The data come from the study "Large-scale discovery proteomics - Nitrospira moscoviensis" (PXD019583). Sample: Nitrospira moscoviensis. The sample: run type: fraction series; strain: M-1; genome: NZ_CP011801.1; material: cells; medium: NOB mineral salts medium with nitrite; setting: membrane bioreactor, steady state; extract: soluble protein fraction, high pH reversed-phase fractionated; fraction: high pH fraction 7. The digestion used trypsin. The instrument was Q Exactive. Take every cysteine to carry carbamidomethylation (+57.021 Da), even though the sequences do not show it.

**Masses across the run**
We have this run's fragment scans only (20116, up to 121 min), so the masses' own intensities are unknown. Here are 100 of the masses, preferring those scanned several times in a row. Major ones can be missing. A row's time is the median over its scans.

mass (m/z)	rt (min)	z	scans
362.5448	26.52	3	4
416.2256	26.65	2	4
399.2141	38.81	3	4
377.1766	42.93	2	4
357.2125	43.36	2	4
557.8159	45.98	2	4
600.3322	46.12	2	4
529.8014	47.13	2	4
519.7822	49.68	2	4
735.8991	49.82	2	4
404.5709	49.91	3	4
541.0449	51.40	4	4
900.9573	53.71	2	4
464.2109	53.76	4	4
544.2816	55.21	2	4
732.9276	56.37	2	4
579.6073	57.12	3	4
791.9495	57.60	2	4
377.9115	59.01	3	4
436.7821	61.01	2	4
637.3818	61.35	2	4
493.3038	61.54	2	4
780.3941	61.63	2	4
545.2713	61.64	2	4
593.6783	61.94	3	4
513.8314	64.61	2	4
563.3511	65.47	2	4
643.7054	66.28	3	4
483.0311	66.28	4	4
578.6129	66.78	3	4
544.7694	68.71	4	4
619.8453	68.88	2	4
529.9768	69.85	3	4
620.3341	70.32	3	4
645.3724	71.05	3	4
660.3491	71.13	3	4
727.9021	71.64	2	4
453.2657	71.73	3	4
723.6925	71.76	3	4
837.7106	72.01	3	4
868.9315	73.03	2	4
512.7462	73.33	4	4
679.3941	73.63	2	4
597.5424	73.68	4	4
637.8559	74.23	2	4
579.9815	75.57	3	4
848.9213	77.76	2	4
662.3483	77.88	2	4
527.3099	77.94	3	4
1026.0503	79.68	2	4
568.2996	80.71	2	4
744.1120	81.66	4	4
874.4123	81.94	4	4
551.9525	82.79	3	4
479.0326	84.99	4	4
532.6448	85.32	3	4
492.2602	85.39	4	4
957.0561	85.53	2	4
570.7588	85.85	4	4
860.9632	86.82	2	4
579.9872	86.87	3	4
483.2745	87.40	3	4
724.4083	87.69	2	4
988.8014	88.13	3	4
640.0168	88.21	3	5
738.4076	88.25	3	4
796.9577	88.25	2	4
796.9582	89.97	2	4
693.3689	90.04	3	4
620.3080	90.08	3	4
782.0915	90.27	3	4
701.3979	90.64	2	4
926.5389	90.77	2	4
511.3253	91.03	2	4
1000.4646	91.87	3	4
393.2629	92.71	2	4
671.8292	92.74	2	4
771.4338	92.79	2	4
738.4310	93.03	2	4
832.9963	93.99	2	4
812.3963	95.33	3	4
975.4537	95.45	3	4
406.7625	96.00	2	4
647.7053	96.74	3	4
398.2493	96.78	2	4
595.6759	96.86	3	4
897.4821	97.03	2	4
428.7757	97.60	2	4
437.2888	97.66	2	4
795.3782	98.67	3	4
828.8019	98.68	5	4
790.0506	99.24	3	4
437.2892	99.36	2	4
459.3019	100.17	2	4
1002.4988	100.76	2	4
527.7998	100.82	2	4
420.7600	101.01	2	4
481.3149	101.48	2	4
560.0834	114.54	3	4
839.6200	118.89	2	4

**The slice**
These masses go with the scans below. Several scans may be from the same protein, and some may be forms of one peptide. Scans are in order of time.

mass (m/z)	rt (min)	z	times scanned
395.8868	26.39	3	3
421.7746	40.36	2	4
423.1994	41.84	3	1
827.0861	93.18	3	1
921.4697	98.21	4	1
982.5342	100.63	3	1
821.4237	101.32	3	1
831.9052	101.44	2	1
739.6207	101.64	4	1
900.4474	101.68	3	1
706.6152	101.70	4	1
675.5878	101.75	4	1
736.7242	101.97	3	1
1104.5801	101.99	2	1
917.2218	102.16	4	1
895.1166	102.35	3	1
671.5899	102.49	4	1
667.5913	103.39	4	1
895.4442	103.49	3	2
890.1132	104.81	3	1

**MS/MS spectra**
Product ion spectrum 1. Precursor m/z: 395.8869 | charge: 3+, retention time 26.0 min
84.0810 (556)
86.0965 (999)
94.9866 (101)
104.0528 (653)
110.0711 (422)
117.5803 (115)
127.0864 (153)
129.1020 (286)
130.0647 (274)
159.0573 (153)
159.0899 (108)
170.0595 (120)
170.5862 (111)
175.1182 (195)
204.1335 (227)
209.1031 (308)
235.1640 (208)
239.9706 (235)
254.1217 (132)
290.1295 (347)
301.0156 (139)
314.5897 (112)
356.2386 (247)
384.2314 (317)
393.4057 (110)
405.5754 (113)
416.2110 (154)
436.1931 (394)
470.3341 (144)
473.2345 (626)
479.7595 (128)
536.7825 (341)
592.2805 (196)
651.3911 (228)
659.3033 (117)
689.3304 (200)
Interpreted peaks:
175.1182	y1 +R
436.1931	y3 +TC
592.2805	y5 +GV
689.3304	y6 +P
479.7595	y8²⁺ +RI
536.7825	y9²⁺ +N
384.2314	b3 +LNR
651.3911	b6 +IPG
356.2386	a3
86.0965	L/I immonium
Putative peptide: LNRIPGVTCR
How sure: firm
Other possibilities: nothing close
From: Aminotransferase (aspC, A0A0K2GBZ8)

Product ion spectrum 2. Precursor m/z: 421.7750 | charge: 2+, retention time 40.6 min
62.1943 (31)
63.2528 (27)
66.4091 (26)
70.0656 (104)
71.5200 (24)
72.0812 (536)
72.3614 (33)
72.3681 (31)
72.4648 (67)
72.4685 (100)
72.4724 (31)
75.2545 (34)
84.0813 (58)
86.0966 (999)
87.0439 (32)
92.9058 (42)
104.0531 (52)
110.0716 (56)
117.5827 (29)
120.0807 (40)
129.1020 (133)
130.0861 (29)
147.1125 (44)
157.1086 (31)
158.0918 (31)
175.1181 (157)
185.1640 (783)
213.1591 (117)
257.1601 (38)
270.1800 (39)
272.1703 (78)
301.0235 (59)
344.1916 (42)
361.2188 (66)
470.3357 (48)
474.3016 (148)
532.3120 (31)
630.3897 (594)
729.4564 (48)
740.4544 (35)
Interpreted peaks:
175.1181	y1 +R
361.2188	y3 +SV
474.3016	y4 +I
630.3897	y6 +GV
729.4564	y7 +V
213.1591	b2 +LV
270.1800	b3 +G
157.1086	y1-H2O
158.0918	y1-NH3
257.1601	y2-NH3
344.1916	y3-NH3
185.1640	a2
72.0812	V immonium
86.0966	L/I immonium
Putative peptide: LVGVISVR
How sure: firm
Other possibilities: nothing close
From: CBS domain-containing protein (NITMOv2_1775, A0A0K2GB69)

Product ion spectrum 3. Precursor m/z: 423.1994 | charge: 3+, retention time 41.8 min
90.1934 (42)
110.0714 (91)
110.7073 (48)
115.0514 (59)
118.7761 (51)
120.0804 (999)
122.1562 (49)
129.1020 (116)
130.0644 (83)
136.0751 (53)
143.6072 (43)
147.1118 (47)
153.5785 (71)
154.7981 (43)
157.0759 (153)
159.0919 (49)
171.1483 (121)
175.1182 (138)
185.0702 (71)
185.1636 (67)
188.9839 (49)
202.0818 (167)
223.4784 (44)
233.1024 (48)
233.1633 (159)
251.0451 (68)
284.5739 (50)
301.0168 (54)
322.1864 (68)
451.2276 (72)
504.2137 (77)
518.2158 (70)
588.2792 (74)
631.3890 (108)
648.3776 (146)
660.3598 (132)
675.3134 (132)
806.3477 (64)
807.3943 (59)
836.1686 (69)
Interpreted peaks:
175.1182	y1 +R
322.1864	y2 +F
451.2276	y3 +E
588.2792	y4 +H
675.3134	y5 +S
806.3477	y6 +M
504.2137	y8²⁺ +SN
233.1633	a2
202.0818	SN internal
110.0714	H immonium
120.0804	F immonium
Putative peptide: FLSNMSHEFR
How sure: firm
Other possibilities: nothing close
From: histidine kinase (NITMOv2_2683, A0A0K2GDR0)

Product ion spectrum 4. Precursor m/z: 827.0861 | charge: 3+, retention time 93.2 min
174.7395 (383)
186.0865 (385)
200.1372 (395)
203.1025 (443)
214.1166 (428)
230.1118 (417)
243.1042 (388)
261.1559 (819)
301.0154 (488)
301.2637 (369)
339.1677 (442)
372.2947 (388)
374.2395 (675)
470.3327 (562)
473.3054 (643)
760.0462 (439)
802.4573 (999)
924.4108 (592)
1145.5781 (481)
Interpreted peaks:
261.1559	y3 +GGK
374.2395	y4 +I
473.3054	y5 +V
203.1025	b2 +TT
Putative peptide: TTTTSM[Oxidation]VANVLAQGGLDPTMVIGGK picked at isotope +1
How sure: tentative
Other possibilities: TTTTSM[Oxidation]VAN[Deamidated]VLAQGGLDPTMVIGGK (speculative)
From: UDP-N-acetylmuramate--L-alanine ligase (murC, A0A0K2G878), if the peptide is right

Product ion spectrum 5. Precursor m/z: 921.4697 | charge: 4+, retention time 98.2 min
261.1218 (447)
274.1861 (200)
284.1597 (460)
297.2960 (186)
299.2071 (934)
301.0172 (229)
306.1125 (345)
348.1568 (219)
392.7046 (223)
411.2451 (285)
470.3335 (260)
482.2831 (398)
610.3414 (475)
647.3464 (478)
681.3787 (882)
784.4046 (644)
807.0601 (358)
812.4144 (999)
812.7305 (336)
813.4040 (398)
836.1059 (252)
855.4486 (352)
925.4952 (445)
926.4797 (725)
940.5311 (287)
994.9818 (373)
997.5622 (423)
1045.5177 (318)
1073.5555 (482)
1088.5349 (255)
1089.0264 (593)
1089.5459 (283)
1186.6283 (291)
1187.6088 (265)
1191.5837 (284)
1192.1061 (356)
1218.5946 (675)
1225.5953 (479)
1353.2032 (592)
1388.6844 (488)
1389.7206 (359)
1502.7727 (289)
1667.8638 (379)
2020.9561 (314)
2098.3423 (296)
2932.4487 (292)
Interpreted peaks:
274.1861	y2 +VR
411.2451	y3 +H
482.2831	y4 +A
610.3414	y5 +Q
681.3787	y6 +A
812.4144	y7 +M
925.4952	y8 +L
1225.5953	y11 +AND
1667.8638	y15
1353.2032	y24²⁺
1187.6088	b11
284.1597	b3-H2O
306.1125	M[Oxidation]SA internal
348.1568	IM[Oxidation]S internal
Putative peptide: TTVEQIM[Oxidation]SAPILTIEENKTLLDANDLMAQAHVR picked at isotope +1
How sure: tentative
Other possibilities: TTVEQIM[Oxidation]SAPILTIEEN[Deamidated]KTLLDANDLMAQAHVR (tentative)
From: CBS domain-containing protein (NITMOv2_1775, A0A0K2GB69)

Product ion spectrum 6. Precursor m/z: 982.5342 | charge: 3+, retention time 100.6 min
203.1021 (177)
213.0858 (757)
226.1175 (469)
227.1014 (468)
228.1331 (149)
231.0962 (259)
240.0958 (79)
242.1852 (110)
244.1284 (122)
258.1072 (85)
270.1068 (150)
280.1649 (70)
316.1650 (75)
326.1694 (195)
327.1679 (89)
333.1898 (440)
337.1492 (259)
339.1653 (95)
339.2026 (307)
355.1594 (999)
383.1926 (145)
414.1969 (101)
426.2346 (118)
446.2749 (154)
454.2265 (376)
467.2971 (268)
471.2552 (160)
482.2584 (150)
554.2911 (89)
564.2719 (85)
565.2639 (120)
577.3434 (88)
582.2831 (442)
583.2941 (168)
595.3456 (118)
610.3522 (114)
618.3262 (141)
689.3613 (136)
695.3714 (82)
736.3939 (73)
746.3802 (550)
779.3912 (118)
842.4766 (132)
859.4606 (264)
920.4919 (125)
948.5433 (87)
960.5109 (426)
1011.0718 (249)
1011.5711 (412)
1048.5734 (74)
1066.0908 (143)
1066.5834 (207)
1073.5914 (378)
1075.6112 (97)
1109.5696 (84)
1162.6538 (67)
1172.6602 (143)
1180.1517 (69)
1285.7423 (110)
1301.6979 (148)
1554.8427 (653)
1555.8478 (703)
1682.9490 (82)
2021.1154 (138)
Interpreted peaks:
333.1898	y2 +WK
446.2749	y3 +I
618.3262	y5 +GD
689.3613	y6 +A
746.3802	y7 +G
859.4606	y8 +L
960.5109	y9 +T
1073.5914	y10 +L
1172.6602	y11 +V
1285.7423	y12 +L
1554.8427	y15 +PGD
1682.9490	y16 +K
2021.1154	y19 +PQL
1011.0718	y19²⁺
1301.6979	y24²⁺
231.0962	b2 +ET
316.1650	y2-NH3
1066.0908	y20-H2O²⁺
1066.5834	y20-NH3²⁺
1180.1517	y22-NH3²⁺
213.0858	b2-H2O
326.1694	b3-H2O
779.3912	b7-H2O
736.3939	b13-NH3²⁺
203.1021	a2
226.1175	QP internal
227.1014	PE internal
228.1331	QV internal
240.0958	EQ-H2O internal
242.1852	LK internal
258.1072	EQ internal
270.1068	PGD internal
337.1492	PEQ-H2O internal
339.2026	PQL internal
355.1594	PEQ internal
383.1926	PGDL internal
454.2265	PEQV internal
467.2971	PQLK internal
482.2584	PGDLV internal
582.2831	PEQVQ internal
595.3456	PGDLVL internal
1011.5711	y19²⁺+i
1555.8478	y15+i
Putative peptide: ETLPEQVQPQLKPGDLVLTLGAGDIWK
How sure: firm
Other possibilities: nothing close
From: UDP-N-acetylmuramate--L-alanine ligase (murC, A0A0K2G878)

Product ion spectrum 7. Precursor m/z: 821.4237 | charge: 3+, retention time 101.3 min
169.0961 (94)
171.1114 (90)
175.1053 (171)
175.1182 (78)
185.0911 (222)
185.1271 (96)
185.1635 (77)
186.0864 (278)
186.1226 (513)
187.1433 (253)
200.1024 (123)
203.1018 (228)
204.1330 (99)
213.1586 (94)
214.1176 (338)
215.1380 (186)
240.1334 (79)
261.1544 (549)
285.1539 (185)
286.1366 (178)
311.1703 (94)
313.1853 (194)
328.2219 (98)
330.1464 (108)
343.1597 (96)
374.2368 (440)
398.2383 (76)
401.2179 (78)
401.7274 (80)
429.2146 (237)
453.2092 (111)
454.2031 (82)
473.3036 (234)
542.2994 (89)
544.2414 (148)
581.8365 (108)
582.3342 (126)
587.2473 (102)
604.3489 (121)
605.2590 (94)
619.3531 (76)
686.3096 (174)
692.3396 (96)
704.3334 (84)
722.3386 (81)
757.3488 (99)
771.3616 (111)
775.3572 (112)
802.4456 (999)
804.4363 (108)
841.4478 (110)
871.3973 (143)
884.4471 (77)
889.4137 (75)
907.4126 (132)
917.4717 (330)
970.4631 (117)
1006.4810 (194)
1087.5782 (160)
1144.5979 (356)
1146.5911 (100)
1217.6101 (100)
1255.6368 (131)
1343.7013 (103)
Interpreted peaks:
204.1330	y2 +GK
261.1544	y3 +G
374.2368	y4 +I
473.3036	y5 +V
604.3489	y6 +M
802.4456	y8 +PT
401.7274	y8²⁺
917.4717	y9 +D
1087.5782	y11 +GL
1144.5979	y12 +G
1343.7013	y14 +AQ
203.1018	b2 +TT
722.3386	b7
907.4126	b9 +AN
1006.4810	b10 +V
186.1226	y2-H2O
1255.6368	y13-NH3
185.0911	b2-H2O
286.1366	b3-H2O
605.2590	b6-H2O
704.3334	b7-H2O
775.3572	b8-H2O
889.4137	b9-H2O
175.1053	a2
171.1114	VA internal
185.1271	LA internal
185.1635	VL-CO internal
186.0864	AN internal
200.1024	AQ internal
213.1586	VL internal
214.1176	NV internal
285.1539	VAN internal
313.1853	LAQ internal
330.1464	PTM internal
343.1597	GGLD internal
398.2383	ANVL internal
401.2179	MVIG internal
429.2146	PTMV internal
542.2994	PTMVI internal
Putative peptide: TTTTSMVANVLAQGGLDPTMVIGGK
How sure: firm
Other possibilities: nothing close
From: UDP-N-acetylmuramate--L-alanine ligase (murC, A0A0K2G878)

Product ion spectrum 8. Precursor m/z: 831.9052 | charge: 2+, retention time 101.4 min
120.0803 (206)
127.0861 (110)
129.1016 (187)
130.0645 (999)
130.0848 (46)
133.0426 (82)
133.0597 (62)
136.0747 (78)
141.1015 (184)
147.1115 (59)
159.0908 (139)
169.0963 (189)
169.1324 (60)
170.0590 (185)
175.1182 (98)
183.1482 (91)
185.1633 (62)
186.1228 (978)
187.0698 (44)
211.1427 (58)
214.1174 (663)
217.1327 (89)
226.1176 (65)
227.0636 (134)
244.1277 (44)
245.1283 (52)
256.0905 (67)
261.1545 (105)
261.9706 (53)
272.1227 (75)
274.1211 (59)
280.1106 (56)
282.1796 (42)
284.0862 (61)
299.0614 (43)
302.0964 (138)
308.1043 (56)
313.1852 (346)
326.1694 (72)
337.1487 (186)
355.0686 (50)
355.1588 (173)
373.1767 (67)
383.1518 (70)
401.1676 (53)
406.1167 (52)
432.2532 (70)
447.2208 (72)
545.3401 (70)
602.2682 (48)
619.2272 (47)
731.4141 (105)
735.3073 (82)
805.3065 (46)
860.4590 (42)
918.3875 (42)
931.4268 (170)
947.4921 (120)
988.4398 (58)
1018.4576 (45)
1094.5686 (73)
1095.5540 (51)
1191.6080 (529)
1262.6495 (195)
Interpreted peaks:
175.1182	y1 +R
432.2532	y4 +GSL
545.3401	y5 +L
731.4141	y6 +W
860.4590	y7 +E
947.4921	y8 +S
1094.5686	y9 +F
1191.6080	y10 +P
1262.6495	y11 +A
302.0964	b3 +EDG
401.1676	b4 +V
227.0636	b2-H2O
284.0862	b3-H2O
383.1518	b4-H2O
272.1227	DGV internal
120.0803	F immonium
159.0908	W immonium
Putative peptide: EDGVAPFSEWLGSLR
How sure: firm
Other possibilities: nothing close
From: Addiction module killer protein (NITMOv2_0924, A0A0K2G8S4)

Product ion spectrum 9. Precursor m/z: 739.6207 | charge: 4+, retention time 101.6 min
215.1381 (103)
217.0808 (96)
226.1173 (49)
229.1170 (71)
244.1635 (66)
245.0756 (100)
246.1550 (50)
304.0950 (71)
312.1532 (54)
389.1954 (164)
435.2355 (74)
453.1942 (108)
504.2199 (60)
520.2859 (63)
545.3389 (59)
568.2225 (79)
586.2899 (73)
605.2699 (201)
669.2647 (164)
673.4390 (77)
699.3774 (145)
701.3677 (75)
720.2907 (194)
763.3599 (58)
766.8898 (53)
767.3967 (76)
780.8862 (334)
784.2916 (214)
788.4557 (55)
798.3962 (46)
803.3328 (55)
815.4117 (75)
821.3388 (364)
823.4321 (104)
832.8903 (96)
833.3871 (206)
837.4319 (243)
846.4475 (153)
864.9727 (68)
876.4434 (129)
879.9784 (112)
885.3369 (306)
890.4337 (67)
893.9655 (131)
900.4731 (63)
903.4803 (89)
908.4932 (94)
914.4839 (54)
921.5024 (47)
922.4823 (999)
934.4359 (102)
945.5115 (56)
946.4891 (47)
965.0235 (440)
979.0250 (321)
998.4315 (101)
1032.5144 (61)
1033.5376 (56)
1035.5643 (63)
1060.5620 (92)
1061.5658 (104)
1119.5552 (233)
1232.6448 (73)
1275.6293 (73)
Interpreted peaks:
453.1942	y3 +MM[Oxidation]R
568.2225	y4 +D
669.2647	y5 +T
784.2916	y6 +D
885.3369	y7 +T
998.4315	y8 +L
586.2899	b6
699.3774	b7 +L
846.4475	b8 +F
945.5115	b9 +V
1275.6293	b12 +TND
780.8862	b14²⁺ +RE
837.4319	b15²⁺ +I
893.9655	b16²⁺ +I
922.4823	b17²⁺ +G
979.0250	b18²⁺ +I
1035.5643	b19²⁺ +L
389.1954	y3-CH4SO
504.2199	y4-CH4SO
605.2699	y5-CH4SO
720.2907	y6-CH4SO
821.3388	y7-CH4SO
1119.5552	y19-H2O²⁺
215.1381	LT internal
217.0808	TD internal
Putative peptide: DRGIGSLFVTNDREIIGILTDTDMM[Oxidation]R picked at isotope +1
How sure: tentative
Other possibilities: DRGIGSLFVTNDREIIGILTDTDM[Oxidation]MR picked at isotope +1 (tentative)
From: CBS domain-containing protein (NITMOv2_1775, A0A0K2GB69)

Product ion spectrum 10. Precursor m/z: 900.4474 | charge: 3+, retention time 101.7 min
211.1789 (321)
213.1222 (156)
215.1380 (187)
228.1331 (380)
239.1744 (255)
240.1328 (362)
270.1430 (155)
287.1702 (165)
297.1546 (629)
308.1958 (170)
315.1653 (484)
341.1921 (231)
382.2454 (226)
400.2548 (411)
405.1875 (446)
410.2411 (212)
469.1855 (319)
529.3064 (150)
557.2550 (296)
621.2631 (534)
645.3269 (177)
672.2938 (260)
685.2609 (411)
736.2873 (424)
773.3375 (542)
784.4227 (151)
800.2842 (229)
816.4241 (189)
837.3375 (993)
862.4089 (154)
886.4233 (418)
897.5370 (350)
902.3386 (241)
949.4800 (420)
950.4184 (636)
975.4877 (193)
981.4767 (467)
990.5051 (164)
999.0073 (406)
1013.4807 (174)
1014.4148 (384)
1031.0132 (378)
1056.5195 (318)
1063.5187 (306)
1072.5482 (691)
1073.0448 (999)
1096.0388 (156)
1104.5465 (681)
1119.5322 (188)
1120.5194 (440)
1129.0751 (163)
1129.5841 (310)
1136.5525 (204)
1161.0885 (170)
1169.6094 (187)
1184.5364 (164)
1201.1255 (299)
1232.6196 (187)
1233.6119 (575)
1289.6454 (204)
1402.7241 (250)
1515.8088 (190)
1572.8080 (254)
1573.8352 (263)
Interpreted peaks:
469.1855	y3 +M[Oxidation]M[Oxidation]R
685.2609	y5 +TD
800.2842	y6 +D
1014.4148	y8 +LT
1184.5364	y10 +GI
1013.4807	y17²⁺
1136.5525	y19²⁺ +FV
228.1331	b3 +GIG
315.1653	b4 +S
1289.6454	b12
645.3269	b12²⁺
1402.7241	b13 +I
1515.8088	b14 +I
1572.8080	b15 +G
405.1875	y3-CH4SO
621.2631	y5-CH4SO
736.2873	y6-CH4SO
837.3375	y7-CH4SO
950.4184	y8-CH4SO
1120.5194	y10-CH4SO
1233.6119	y11-CH4SO
981.4767	y17-CH4SO²⁺
1104.5465	y19-CH4SO²⁺
297.1546	b4-H2O
410.2411	b5-H2O
287.1702	a4
Putative peptide: GIGSLFVTNDREIIGILTDTDM[Oxidation]M[Oxidation]R
How sure: firm
Other possibilities: nothing close
From: CBS domain-containing protein (NITMOv2_1775, A0A0K2GB69)

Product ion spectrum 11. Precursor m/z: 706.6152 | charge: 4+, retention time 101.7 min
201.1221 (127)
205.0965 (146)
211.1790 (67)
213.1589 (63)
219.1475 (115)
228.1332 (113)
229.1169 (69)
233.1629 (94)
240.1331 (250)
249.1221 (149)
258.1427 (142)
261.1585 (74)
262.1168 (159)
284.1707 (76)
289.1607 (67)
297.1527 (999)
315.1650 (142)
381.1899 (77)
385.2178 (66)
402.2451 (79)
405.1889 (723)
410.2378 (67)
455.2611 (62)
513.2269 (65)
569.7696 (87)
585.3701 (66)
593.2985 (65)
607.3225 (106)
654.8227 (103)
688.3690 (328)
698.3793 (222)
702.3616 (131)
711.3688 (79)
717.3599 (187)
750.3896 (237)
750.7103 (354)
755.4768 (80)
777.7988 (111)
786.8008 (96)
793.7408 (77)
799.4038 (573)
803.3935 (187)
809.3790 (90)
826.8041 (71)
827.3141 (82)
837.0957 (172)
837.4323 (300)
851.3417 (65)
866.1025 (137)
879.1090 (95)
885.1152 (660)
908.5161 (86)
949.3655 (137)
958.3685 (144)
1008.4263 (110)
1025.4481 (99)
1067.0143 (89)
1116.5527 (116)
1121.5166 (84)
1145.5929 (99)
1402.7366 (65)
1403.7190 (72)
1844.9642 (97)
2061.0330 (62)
Compared with scan 10, the neutral mass is about 124.11 Da heavier. The peaks in common include that scan's b3, b4 and b13. Shifted by that mass: that scan's y3 to 593.2985 (y4 here), y5 to 809.3790 (y6 here).
Interpreted peaks:
593.2985	y4
297.1527	y4²⁺
809.3790	y6 +TD
405.1889	y6²⁺
1025.4481	y8 +TD
513.2269	y8²⁺
569.7696	y9²⁺ +L
654.8227	y11²⁺ +GI
711.3688	y12²⁺ +I
607.3225	y15³⁺ +REI
717.3599	y18³⁺ +TND
750.3896	y19³⁺ +V
799.4038	y20³⁺ +F
837.0957	y21³⁺ +L
866.1025	y22³⁺ +S
885.1152	y23³⁺ +G
228.1332	b3 +GIG
315.1650	b4 +S
1402.7366	b13
1008.4263	y8-NH3
1121.5166	y9-NH3
1403.7190	y12-H2O
1067.0143	y18-NH3²⁺
1116.5527	y19-NH3²⁺
410.2378	b5-H2O
702.3616	precursor-NH3⁴⁺
201.1221	SL internal
233.1629	LF-CO internal
240.1331	IGS-H2O internal
258.1427	IGS internal
261.1585	LF internal
837.4323	y21³⁺+i
Putative peptide: GIGSLFVTNDREIIGILTDTDMMRR
How sure: firm
Other possibilities: nothing close
From: CBS domain-containing protein (NITMOv2_1775, A0A0K2GB69)

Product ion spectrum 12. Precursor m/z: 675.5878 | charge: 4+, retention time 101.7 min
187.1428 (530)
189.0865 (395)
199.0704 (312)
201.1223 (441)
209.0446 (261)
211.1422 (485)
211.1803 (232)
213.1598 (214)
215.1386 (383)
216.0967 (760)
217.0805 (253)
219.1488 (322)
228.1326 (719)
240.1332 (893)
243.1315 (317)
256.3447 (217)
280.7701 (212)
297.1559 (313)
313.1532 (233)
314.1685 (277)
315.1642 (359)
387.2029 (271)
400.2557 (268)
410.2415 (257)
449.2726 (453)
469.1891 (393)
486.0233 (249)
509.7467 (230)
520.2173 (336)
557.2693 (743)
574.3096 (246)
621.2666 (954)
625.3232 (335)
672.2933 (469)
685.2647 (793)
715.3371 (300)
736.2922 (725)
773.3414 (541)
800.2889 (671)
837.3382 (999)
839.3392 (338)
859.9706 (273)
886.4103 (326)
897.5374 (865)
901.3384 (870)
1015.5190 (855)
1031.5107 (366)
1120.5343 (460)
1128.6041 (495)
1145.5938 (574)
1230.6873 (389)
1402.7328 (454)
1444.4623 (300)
Same neutral mass as scan 10, at another charge and at about the same time. Shared peaks include that scan's b3, b4, b13, y3, y5 and y6.
Interpreted peaks:
469.1891	y3 +M[Oxidation]M[Oxidation]R
685.2647	y5 +TD
800.2889	y6 +D
901.3384	y7 +T
228.1326	b3 +GIG
315.1642	b4 +S
1402.7328	b13
520.2173	y4-CH4SO
621.2666	y5-CH4SO
736.2922	y6-CH4SO
837.3382	y7-CH4SO
1120.5343	y10-CH4SO
297.1559	b4-H2O
410.2415	b5-H2O
Putative peptide: GIGSLFVTNDREIIGILTDTDM[Oxidation]M[Oxidation]R
How sure: good
Other possibilities: nothing close
From: CBS domain-containing protein (NITMOv2_1775, A0A0K2GB69)

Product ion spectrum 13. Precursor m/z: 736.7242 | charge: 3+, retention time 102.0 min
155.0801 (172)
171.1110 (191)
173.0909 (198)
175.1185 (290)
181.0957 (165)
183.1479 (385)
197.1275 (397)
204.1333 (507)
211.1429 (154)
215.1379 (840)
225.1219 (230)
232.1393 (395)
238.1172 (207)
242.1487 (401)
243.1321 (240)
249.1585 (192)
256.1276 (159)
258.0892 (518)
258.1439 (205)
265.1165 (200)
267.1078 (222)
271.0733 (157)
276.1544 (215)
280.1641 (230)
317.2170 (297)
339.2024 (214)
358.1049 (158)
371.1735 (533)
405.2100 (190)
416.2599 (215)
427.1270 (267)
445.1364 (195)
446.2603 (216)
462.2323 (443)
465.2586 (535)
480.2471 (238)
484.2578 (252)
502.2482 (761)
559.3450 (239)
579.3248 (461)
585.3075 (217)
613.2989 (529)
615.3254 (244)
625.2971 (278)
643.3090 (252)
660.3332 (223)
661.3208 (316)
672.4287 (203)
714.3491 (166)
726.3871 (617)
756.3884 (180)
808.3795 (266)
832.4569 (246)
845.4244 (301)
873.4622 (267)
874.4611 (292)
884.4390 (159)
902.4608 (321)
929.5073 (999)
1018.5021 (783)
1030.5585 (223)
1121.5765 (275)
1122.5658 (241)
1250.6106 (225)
Interpreted peaks:
204.1333	y2 +GK
317.2170	y3 +I
446.2603	y4 +E
559.3450	y5 +L
672.4287	y6 +I
832.4569	y7 +C
929.5073	y8 +P
465.2586	y8²⁺
1030.5585	y9 +T
243.1321	b2 +EI
661.3208	b6
902.4608	b8 +LQ
225.1219	b2-H2O
480.2471	b5-H2O
643.3090	b6-H2O
756.3884	b7-H2O
884.4390	b8-H2O
215.1379	a2
874.4611	a8
238.1172	GPT-H2O internal
256.1276	GPT internal
371.1735	PCI internal
405.2100	YLQ internal
484.2578	PCIL internal
613.2989	PCILE internal
726.3871	PCILEI internal
Putative peptide: EIGPTYLQLYTPCILEIGK
How sure: firm
Other possibilities: nothing close
From: Pyruvate:ferredoxin oxidoreductase, beta subunit (porB, A0A0K2G8G1)

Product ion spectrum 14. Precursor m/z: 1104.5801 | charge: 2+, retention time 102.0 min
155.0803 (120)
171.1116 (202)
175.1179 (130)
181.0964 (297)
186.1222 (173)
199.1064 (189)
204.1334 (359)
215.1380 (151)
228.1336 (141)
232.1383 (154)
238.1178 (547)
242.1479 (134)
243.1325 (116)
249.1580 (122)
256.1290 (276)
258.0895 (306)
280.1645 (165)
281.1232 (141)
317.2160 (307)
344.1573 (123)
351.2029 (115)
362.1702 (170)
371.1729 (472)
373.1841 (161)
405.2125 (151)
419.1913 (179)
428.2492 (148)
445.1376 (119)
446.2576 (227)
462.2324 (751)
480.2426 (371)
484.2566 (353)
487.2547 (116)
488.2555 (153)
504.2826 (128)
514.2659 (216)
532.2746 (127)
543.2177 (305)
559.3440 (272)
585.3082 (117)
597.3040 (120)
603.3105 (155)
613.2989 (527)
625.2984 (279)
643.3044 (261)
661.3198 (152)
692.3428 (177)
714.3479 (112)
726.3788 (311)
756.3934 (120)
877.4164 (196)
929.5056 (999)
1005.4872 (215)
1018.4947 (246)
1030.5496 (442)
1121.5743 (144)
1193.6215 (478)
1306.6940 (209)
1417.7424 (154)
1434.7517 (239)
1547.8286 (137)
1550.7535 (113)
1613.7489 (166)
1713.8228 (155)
The same neutral mass as scan 13, in a different charge state and at about the same time. The peaks in common include scan 13's b2, b6, y2, y3, y4, y5, y8 and y9.
Interpreted peaks:
204.1334	y2 +GK
317.2160	y3 +I
446.2576	y4 +E
559.3440	y5 +L
929.5056	y8 +PCI
1030.5496	y9 +T
1193.6215	y10 +Y
597.3040	y10²⁺
1306.6940	y11 +L
1434.7517	y12 +Q
1547.8286	y13 +L
243.1325	b2 +EI
661.3198	b6
186.1222	y2-H2O
428.2492	y4-H2O
1417.7424	y12-NH3
480.2426	b5-H2O
643.3044	b6-H2O
756.3934	b7-H2O
215.1380	a2
238.1178	GPT-H2O internal
256.1290	GPT internal
344.1573	PTY-H2O internal
362.1702	PTY internal
371.1729	PCI internal
405.2125	YLQ internal
419.1913	GPTY internal
484.2566	PCIL internal
603.3105	PTYLQ internal
613.2989	PCILE internal
726.3788	PCILEI internal
Putative peptide: EIGPTYLQLYTPCILEIGK
How sure: firm
Other possibilities: nothing close
From: Pyruvate:ferredoxin oxidoreductase, beta subunit (porB, A0A0K2G8G1)

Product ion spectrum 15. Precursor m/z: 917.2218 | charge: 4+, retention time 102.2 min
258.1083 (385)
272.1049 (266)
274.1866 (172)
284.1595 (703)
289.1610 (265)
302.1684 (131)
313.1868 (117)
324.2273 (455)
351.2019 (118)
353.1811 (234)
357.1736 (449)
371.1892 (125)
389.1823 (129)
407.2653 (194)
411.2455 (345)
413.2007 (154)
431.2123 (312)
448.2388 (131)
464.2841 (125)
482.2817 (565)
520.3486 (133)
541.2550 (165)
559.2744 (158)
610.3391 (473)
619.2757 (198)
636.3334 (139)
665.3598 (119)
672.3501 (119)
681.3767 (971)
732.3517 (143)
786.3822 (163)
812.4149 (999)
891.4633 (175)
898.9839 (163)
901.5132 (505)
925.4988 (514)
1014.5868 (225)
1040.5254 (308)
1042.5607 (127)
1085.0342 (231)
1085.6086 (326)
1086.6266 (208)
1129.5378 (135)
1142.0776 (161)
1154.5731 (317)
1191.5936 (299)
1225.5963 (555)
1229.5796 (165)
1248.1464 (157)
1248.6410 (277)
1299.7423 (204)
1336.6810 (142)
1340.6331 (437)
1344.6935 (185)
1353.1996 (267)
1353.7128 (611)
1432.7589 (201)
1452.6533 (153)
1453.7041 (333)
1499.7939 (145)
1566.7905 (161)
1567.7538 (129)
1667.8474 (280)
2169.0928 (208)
Interpreted peaks:
274.1866	y2 +VR
411.2455	y3 +H
482.2817	y4 +A
610.3391	y5 +Q
681.3767	y6 +A
812.4149	y7 +M
925.4988	y8 +L
1040.5254	y9 +D
1154.5731	y10 +N
1225.5963	y11 +A
1340.6331	y12 +D
1453.7041	y13 +L
1566.7905	y14 +L
1667.8474	y15 +T
1191.5936	y21²⁺
1248.1464	y22²⁺ +L
1353.1996	y24²⁺ +PI
302.1684	b3 +TTV
431.2123	b4 +E
559.2744	b5 +Q
672.3501	b6 +I
1344.6935	y24-NH3²⁺
284.1595	b3-H2O
413.2007	b4-H2O
541.2550	b5-H2O
258.1083	EQ internal
324.2273	PIL internal
353.1811	EQI-H2O internal
357.1736	VEQ internal
371.1892	EQI internal
1248.6410	y22²⁺+i
1353.7128	y24²⁺+i
Putative peptide: TTVEQIMSAPILTIEENKTLLDANDLMAQAHVR
How sure: firm
Other possibilities: nothing close
From: CBS domain-containing protein (NITMOv2_1775, A0A0K2GB69)

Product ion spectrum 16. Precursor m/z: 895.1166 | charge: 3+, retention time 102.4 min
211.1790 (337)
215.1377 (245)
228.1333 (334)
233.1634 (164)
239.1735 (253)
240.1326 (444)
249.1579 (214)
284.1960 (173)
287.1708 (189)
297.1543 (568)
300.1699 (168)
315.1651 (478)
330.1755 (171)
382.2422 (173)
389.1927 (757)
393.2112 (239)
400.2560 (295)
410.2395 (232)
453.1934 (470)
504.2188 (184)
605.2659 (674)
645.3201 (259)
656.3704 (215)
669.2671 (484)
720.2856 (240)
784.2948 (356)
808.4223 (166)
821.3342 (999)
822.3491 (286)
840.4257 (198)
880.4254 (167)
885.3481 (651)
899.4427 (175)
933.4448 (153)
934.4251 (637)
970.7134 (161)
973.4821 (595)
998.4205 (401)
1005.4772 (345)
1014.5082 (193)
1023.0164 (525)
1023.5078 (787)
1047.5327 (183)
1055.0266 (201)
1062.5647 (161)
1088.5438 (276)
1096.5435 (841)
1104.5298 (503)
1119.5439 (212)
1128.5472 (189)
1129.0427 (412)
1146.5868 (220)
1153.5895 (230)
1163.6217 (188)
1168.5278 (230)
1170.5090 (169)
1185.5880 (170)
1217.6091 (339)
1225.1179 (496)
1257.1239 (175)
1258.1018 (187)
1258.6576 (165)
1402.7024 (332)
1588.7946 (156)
Against scan 10, this peptide measures about 15.99 Da lighter. The peaks in common include that scan's b3, b4 and b12²⁺. Shifted by that mass: scan 10's y3 to 453.1934, y5 to 669.2671, y6 to 784.2948, y8 to 998.4205, y10 to 1168.5278.
Interpreted peaks:
453.1934	y3 +M[Oxidation]MR
669.2671	y5 +TD
784.2948	y6 +D
885.3481	y7 +T
998.4205	y8 +L
1168.5278	y10 +GI
840.4257	y14²⁺
1005.4772	y17²⁺ +TND
1055.0266	y18²⁺ +V
1128.5472	y19²⁺ +F
1257.1239	y22²⁺ +GSL
228.1333	b3 +GIG
315.1651	b4 +S
645.3201	b12²⁺
389.1927	y3-CH4SO
504.2188	y4-CH4SO
605.2659	y5-CH4SO
934.4251	y8-CH4SO
1104.5298	y10-CH4SO
1217.6091	y11-CH4SO
808.4223	y14-CH4SO²⁺
973.4821	y17-CH4SO²⁺
1023.0164	y18-CH4SO²⁺
1096.5435	y19-CH4SO²⁺
1119.5439	y19-H2O²⁺
1225.1179	y22-CH4SO²⁺
297.1543	b4-H2O
410.2395	b5-H2O
656.3704	b7-H2O
287.1708	a4
284.1960	IIG internal
1129.0427	y19²⁺+i
Putative peptide: GIGSLFVTNDREIIGILTDTDM[Oxidation]MR
How sure: tentative
Other possibilities: GIGSLFVTNDREIIGILTDTDMM[Oxidation]R (tentative)
From: CBS domain-containing protein (NITMOv2_1775, A0A0K2GB69)

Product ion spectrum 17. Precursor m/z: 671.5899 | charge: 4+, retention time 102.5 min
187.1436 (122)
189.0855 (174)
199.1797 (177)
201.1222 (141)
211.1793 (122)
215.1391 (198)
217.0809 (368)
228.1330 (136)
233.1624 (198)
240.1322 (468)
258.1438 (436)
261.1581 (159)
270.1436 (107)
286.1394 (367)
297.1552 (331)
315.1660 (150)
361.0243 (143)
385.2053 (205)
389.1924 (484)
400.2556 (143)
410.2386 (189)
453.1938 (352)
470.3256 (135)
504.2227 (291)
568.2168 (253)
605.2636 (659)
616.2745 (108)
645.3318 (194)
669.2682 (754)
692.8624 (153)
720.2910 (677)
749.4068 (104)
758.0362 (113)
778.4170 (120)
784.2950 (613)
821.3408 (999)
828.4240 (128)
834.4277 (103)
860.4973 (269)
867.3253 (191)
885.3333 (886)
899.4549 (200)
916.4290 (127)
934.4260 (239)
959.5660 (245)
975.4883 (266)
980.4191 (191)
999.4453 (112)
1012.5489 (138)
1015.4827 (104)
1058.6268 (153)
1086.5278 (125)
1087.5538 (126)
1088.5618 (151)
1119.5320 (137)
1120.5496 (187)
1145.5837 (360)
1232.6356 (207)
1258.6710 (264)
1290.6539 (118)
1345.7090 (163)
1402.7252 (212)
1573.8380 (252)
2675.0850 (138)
Interpreted peaks:
453.1938	y3 +MM[Oxidation]R
568.2168	y4 +D
669.2682	y5 +T
784.2950	y6 +D
885.3333	y7 +T
228.1330	b3 +GIG
315.1660	b4 +S
645.3318	b12²⁺
1402.7252	b13 +I
389.1924	y3-CH4SO
504.2227	y4-CH4SO
821.3408	y7-CH4SO
867.3253	y7-H2O
934.4260	y8-CH4SO
980.4191	y8-H2O
1119.5320	y19-H2O²⁺
297.1552	b4-H2O
410.2386	b5-H2O
692.8624	b13-H2O²⁺
749.4068	b14-H2O²⁺
778.4170	b15-NH3²⁺
240.1322	IGS-H2O internal
258.1438	IGS internal
Putative peptide: GIGSLFVTNDREIIGILTDTDMM[Oxidation]R
How sure: tentative
Other possibilities: GIGSLFVTNDREIIGILTDTDM[Oxidation]MR (tentative)
From: CBS domain-containing protein (NITMOv2_1775, A0A0K2GB69)

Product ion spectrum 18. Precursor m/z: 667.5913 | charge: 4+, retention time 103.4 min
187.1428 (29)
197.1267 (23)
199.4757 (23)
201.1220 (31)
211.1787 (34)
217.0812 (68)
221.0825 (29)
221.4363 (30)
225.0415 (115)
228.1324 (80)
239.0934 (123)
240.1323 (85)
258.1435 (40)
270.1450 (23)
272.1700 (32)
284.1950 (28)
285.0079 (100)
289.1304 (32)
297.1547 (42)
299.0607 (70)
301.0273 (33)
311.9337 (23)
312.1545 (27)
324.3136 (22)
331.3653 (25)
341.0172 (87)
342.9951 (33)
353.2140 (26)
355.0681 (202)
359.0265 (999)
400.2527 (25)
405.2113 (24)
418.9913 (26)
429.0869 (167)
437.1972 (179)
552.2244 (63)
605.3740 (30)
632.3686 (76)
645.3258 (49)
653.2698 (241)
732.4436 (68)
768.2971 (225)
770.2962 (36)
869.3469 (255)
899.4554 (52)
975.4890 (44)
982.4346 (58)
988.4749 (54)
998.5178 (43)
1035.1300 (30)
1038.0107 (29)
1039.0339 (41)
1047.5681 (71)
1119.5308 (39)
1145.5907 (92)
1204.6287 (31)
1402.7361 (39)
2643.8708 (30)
Relative to scan 10, the neutral mass is about 31.98 Da lighter. The peaks in common include scan 10's b3, b12²⁺ and b13. Moved by the same mass: scan 10's y3 to 437.1972, y5 to 653.2698, y6 to 768.2971, y8 to 982.4346.
Interpreted peaks:
437.1972	y3 +MMR
552.2244	y4 +D
653.2698	y5 +T
768.2971	y6 +D
869.3469	y7 +T
982.4346	y8 +L
228.1324	b3 +GIG
645.3258	b12²⁺
1402.7361	b13 +I
289.1304	y2-NH3
988.4749	y17-H2O²⁺
1038.0107	y18-H2O²⁺
297.1547	b4-H2O
240.1323	IGS-H2O internal
258.1435	IGS internal
284.1950	IIG internal
405.2113	GSLF internal
Putative peptide: GIGSLFVTNDREIIGILTDTDMMR
How sure: good
Other possibilities: nothing close
From: CBS domain-containing protein (NITMOv2_1775, A0A0K2GB69)

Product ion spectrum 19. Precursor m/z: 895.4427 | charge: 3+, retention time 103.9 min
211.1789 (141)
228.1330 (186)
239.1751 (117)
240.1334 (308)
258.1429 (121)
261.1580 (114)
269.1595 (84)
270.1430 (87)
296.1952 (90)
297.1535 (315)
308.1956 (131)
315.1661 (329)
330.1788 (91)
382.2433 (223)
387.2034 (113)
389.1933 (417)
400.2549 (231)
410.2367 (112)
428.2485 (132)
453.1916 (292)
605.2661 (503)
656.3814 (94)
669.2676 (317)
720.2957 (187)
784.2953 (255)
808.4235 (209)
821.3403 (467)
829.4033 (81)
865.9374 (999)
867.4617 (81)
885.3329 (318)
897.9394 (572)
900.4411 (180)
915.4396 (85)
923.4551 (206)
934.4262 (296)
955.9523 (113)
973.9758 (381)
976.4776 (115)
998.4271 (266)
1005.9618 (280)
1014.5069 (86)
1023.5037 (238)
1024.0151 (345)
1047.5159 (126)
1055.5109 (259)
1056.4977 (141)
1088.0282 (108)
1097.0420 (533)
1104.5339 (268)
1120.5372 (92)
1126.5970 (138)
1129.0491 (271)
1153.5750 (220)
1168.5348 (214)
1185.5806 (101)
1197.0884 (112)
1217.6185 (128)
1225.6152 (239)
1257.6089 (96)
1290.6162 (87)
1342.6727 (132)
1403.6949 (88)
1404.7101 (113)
Against scan 10, the neutral mass is about 15.01 Da lighter. The peaks in common include that scan's b3 and b4. Moved by the same mass, divided by the ion's charge: scan 10's y17²⁺ to 1005.9618, y19²⁺ to 1129.0491.
Interpreted peaks:
453.1916	y3 +M[Oxidation]MR
669.2676	y5 +TD
784.2953	y6 +D
885.3329	y7 +T
998.4271	y8 +L
1168.5348	y10 +GI
897.9394	y15²⁺
1005.9618	y17²⁺ +TN[Deamidated]
1055.5109	y18²⁺ +V
1129.0491	y19²⁺ +F
1185.5806	y20²⁺ +L
1257.6089	y22²⁺ +GS
228.1330	b3 +GIG
315.1661	b4 +S
428.2485	b5 +L
1290.6162	b12
1403.6949	b13 +I
389.1933	y3-CH4SO
605.2661	y5-CH4SO
720.2957	y6-CH4SO
821.3403	y7-CH4SO
934.4262	y8-CH4SO
1047.5159	y9-CH4SO
1104.5339	y10-CH4SO
1217.6185	y11-CH4SO
865.9374	y15-CH4SO²⁺
973.9758	y17-CH4SO²⁺
1023.5037	y18-CH4SO²⁺
1097.0420	y19-CH4SO²⁺
1120.5372	y19-NH3²⁺
1225.6152	y22-CH4SO²⁺
297.1535	b4-H2O
410.2367	b5-H2O
656.3814	b7-H2O
400.2549	a5
240.1334	IGS-H2O internal
258.1429	IGS internal
1404.7101	b13+i
Putative peptide: GIGSLFVTN[Deamidated]DREIIGILTDTDM[Oxidation]MR
How sure: tentative
Other possibilities: GIGSLFVTN[Deamidated]DREIIGILTDTDMM[Oxidation]R (tentative)
From: CBS domain-containing protein (NITMOv2_1775, A0A0K2GB69)

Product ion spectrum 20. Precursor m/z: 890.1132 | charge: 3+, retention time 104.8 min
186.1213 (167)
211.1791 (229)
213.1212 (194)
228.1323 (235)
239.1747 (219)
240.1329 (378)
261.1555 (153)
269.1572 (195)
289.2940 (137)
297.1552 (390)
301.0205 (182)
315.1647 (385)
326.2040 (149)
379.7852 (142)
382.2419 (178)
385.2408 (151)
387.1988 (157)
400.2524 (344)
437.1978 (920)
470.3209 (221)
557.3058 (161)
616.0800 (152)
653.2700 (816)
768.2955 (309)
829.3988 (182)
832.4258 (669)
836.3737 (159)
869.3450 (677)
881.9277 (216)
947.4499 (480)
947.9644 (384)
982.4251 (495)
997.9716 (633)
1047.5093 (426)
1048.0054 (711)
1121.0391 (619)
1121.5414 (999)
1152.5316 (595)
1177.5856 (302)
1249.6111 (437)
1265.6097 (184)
Relative to scan 18, the neutral mass is about 0.98 Da heavier. Shared peaks include that scan's b3, y3, y5, y6, y7 and y8.
Interpreted peaks:
437.1978	y3 +MMR
653.2700	y5 +TD
768.2955	y6 +D
869.3450	y7 +T
982.4251	y8 +L
1152.5316	y10 +GI
1265.6097	y11 +I
832.4258	y14²⁺ +REI
947.4499	y16²⁺ +N[Deamidated]D
997.9716	y17²⁺ +T
1047.5093	y18²⁺ +V
1121.0391	y19²⁺ +F
1177.5856	y20²⁺ +L
1249.6111	y22²⁺ +GS
228.1323	b3 +GIG
315.1647	b4 +S
297.1552	b4-H2O
557.3058	b6-H2O
385.2408	GILT internal
1048.0054	y18²⁺+i
1121.5414	y19²⁺+i
Putative peptide: GIGSLFVTN[Deamidated]DREIIGILTDTDMMR
How sure: good
Other possibilities: nothing close
From: CBS domain-containing protein (NITMOv2_1775, A0A0K2GB69)

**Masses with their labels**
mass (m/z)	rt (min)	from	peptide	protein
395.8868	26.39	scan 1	LNRIPGVTCR	aspC
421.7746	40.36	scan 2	LVGVISVR	CBS domain-containing protein (A0A0K2GB69)
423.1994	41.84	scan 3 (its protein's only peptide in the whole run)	FLSNMSHEFR	histidine kinase (A0A0K2GDR0) (rests on one peptide)
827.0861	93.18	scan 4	TTTTSM[Oxidation]VANVLAQGGLDPTMVIGGK picked at isotope +1 (only a guess)	murC, if the peptide is right
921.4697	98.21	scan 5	TTVEQIM[Oxidation]SAPILTIEENKTLLDANDLMAQAHVR picked at isotope +1 (uncertain)	CBS domain-containing protein (A0A0K2GB69)
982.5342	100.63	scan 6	ETLPEQVQPQLKPGDLVLTLGAGDIWK	murC
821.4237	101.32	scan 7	TTTTSMVANVLAQGGLDPTMVIGGK	murC
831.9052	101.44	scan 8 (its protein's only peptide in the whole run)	EDGVAPFSEWLGSLR	Addiction module killer protein (A0A0K2G8S4) (rests on one peptide)
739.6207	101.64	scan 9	DRGIGSLFVTNDREIIGILTDTDMM[Oxidation]R picked at isotope +1 (site uncertain)	CBS domain-containing protein (A0A0K2GB69)
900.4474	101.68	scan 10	GIGSLFVTNDREIIGILTDTDM[Oxidation]M[Oxidation]R	CBS domain-containing protein (A0A0K2GB69)
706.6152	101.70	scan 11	GIGSLFVTNDREIIGILTDTDMMRR	CBS domain-containing protein (A0A0K2GB69)
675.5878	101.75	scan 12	GIGSLFVTNDREIIGILTDTDM[Oxidation]M[Oxidation]R	CBS domain-containing protein (A0A0K2GB69)
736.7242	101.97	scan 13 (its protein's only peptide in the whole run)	EIGPTYLQLYTPCILEIGK	porB (rests on one peptide)
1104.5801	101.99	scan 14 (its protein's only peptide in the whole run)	EIGPTYLQLYTPCILEIGK	porB (rests on one peptide)
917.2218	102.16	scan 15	TTVEQIMSAPILTIEENKTLLDANDLMAQAHVR	CBS domain-containing protein (A0A0K2GB69)
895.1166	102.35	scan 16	GIGSLFVTNDREIIGILTDTDM[Oxidation]MR (site uncertain)	CBS domain-containing protein (A0A0K2GB69)
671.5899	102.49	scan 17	GIGSLFVTNDREIIGILTDTDMM[Oxidation]R (site uncertain)	CBS domain-containing protein (A0A0K2GB69)
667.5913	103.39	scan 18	GIGSLFVTNDREIIGILTDTDMMR	CBS domain-containing protein (A0A0K2GB69)
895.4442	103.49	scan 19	GIGSLFVTN[Deamidated]DREIIGILTDTDM[Oxidation]MR (site uncertain)	CBS domain-containing protein (A0A0K2GB69)
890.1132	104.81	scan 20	GIGSLFVTN[Deamidated]DREIIGILTDTDMMR	CBS domain-containing protein (A0A0K2GB69)

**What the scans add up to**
- Scans 2, 5, 9, 10, 11, 12, 15, 16, 17, 18, 19 and 20: 5 peptides of CBS domain-containing protein (NITMOv2_1775, A0A0K2GB69). These scans cover residues 32-58, 69-101 and 111-118 of its 130 residues.
- Scans 6 and 7: 2 peptides of UDP-N-acetylmuramate--L-alanine ligase (murC, A0A0K2G878). These scans cover residues 153-177 and 460-486 of its 499 residues. Scan 4 may belong here too.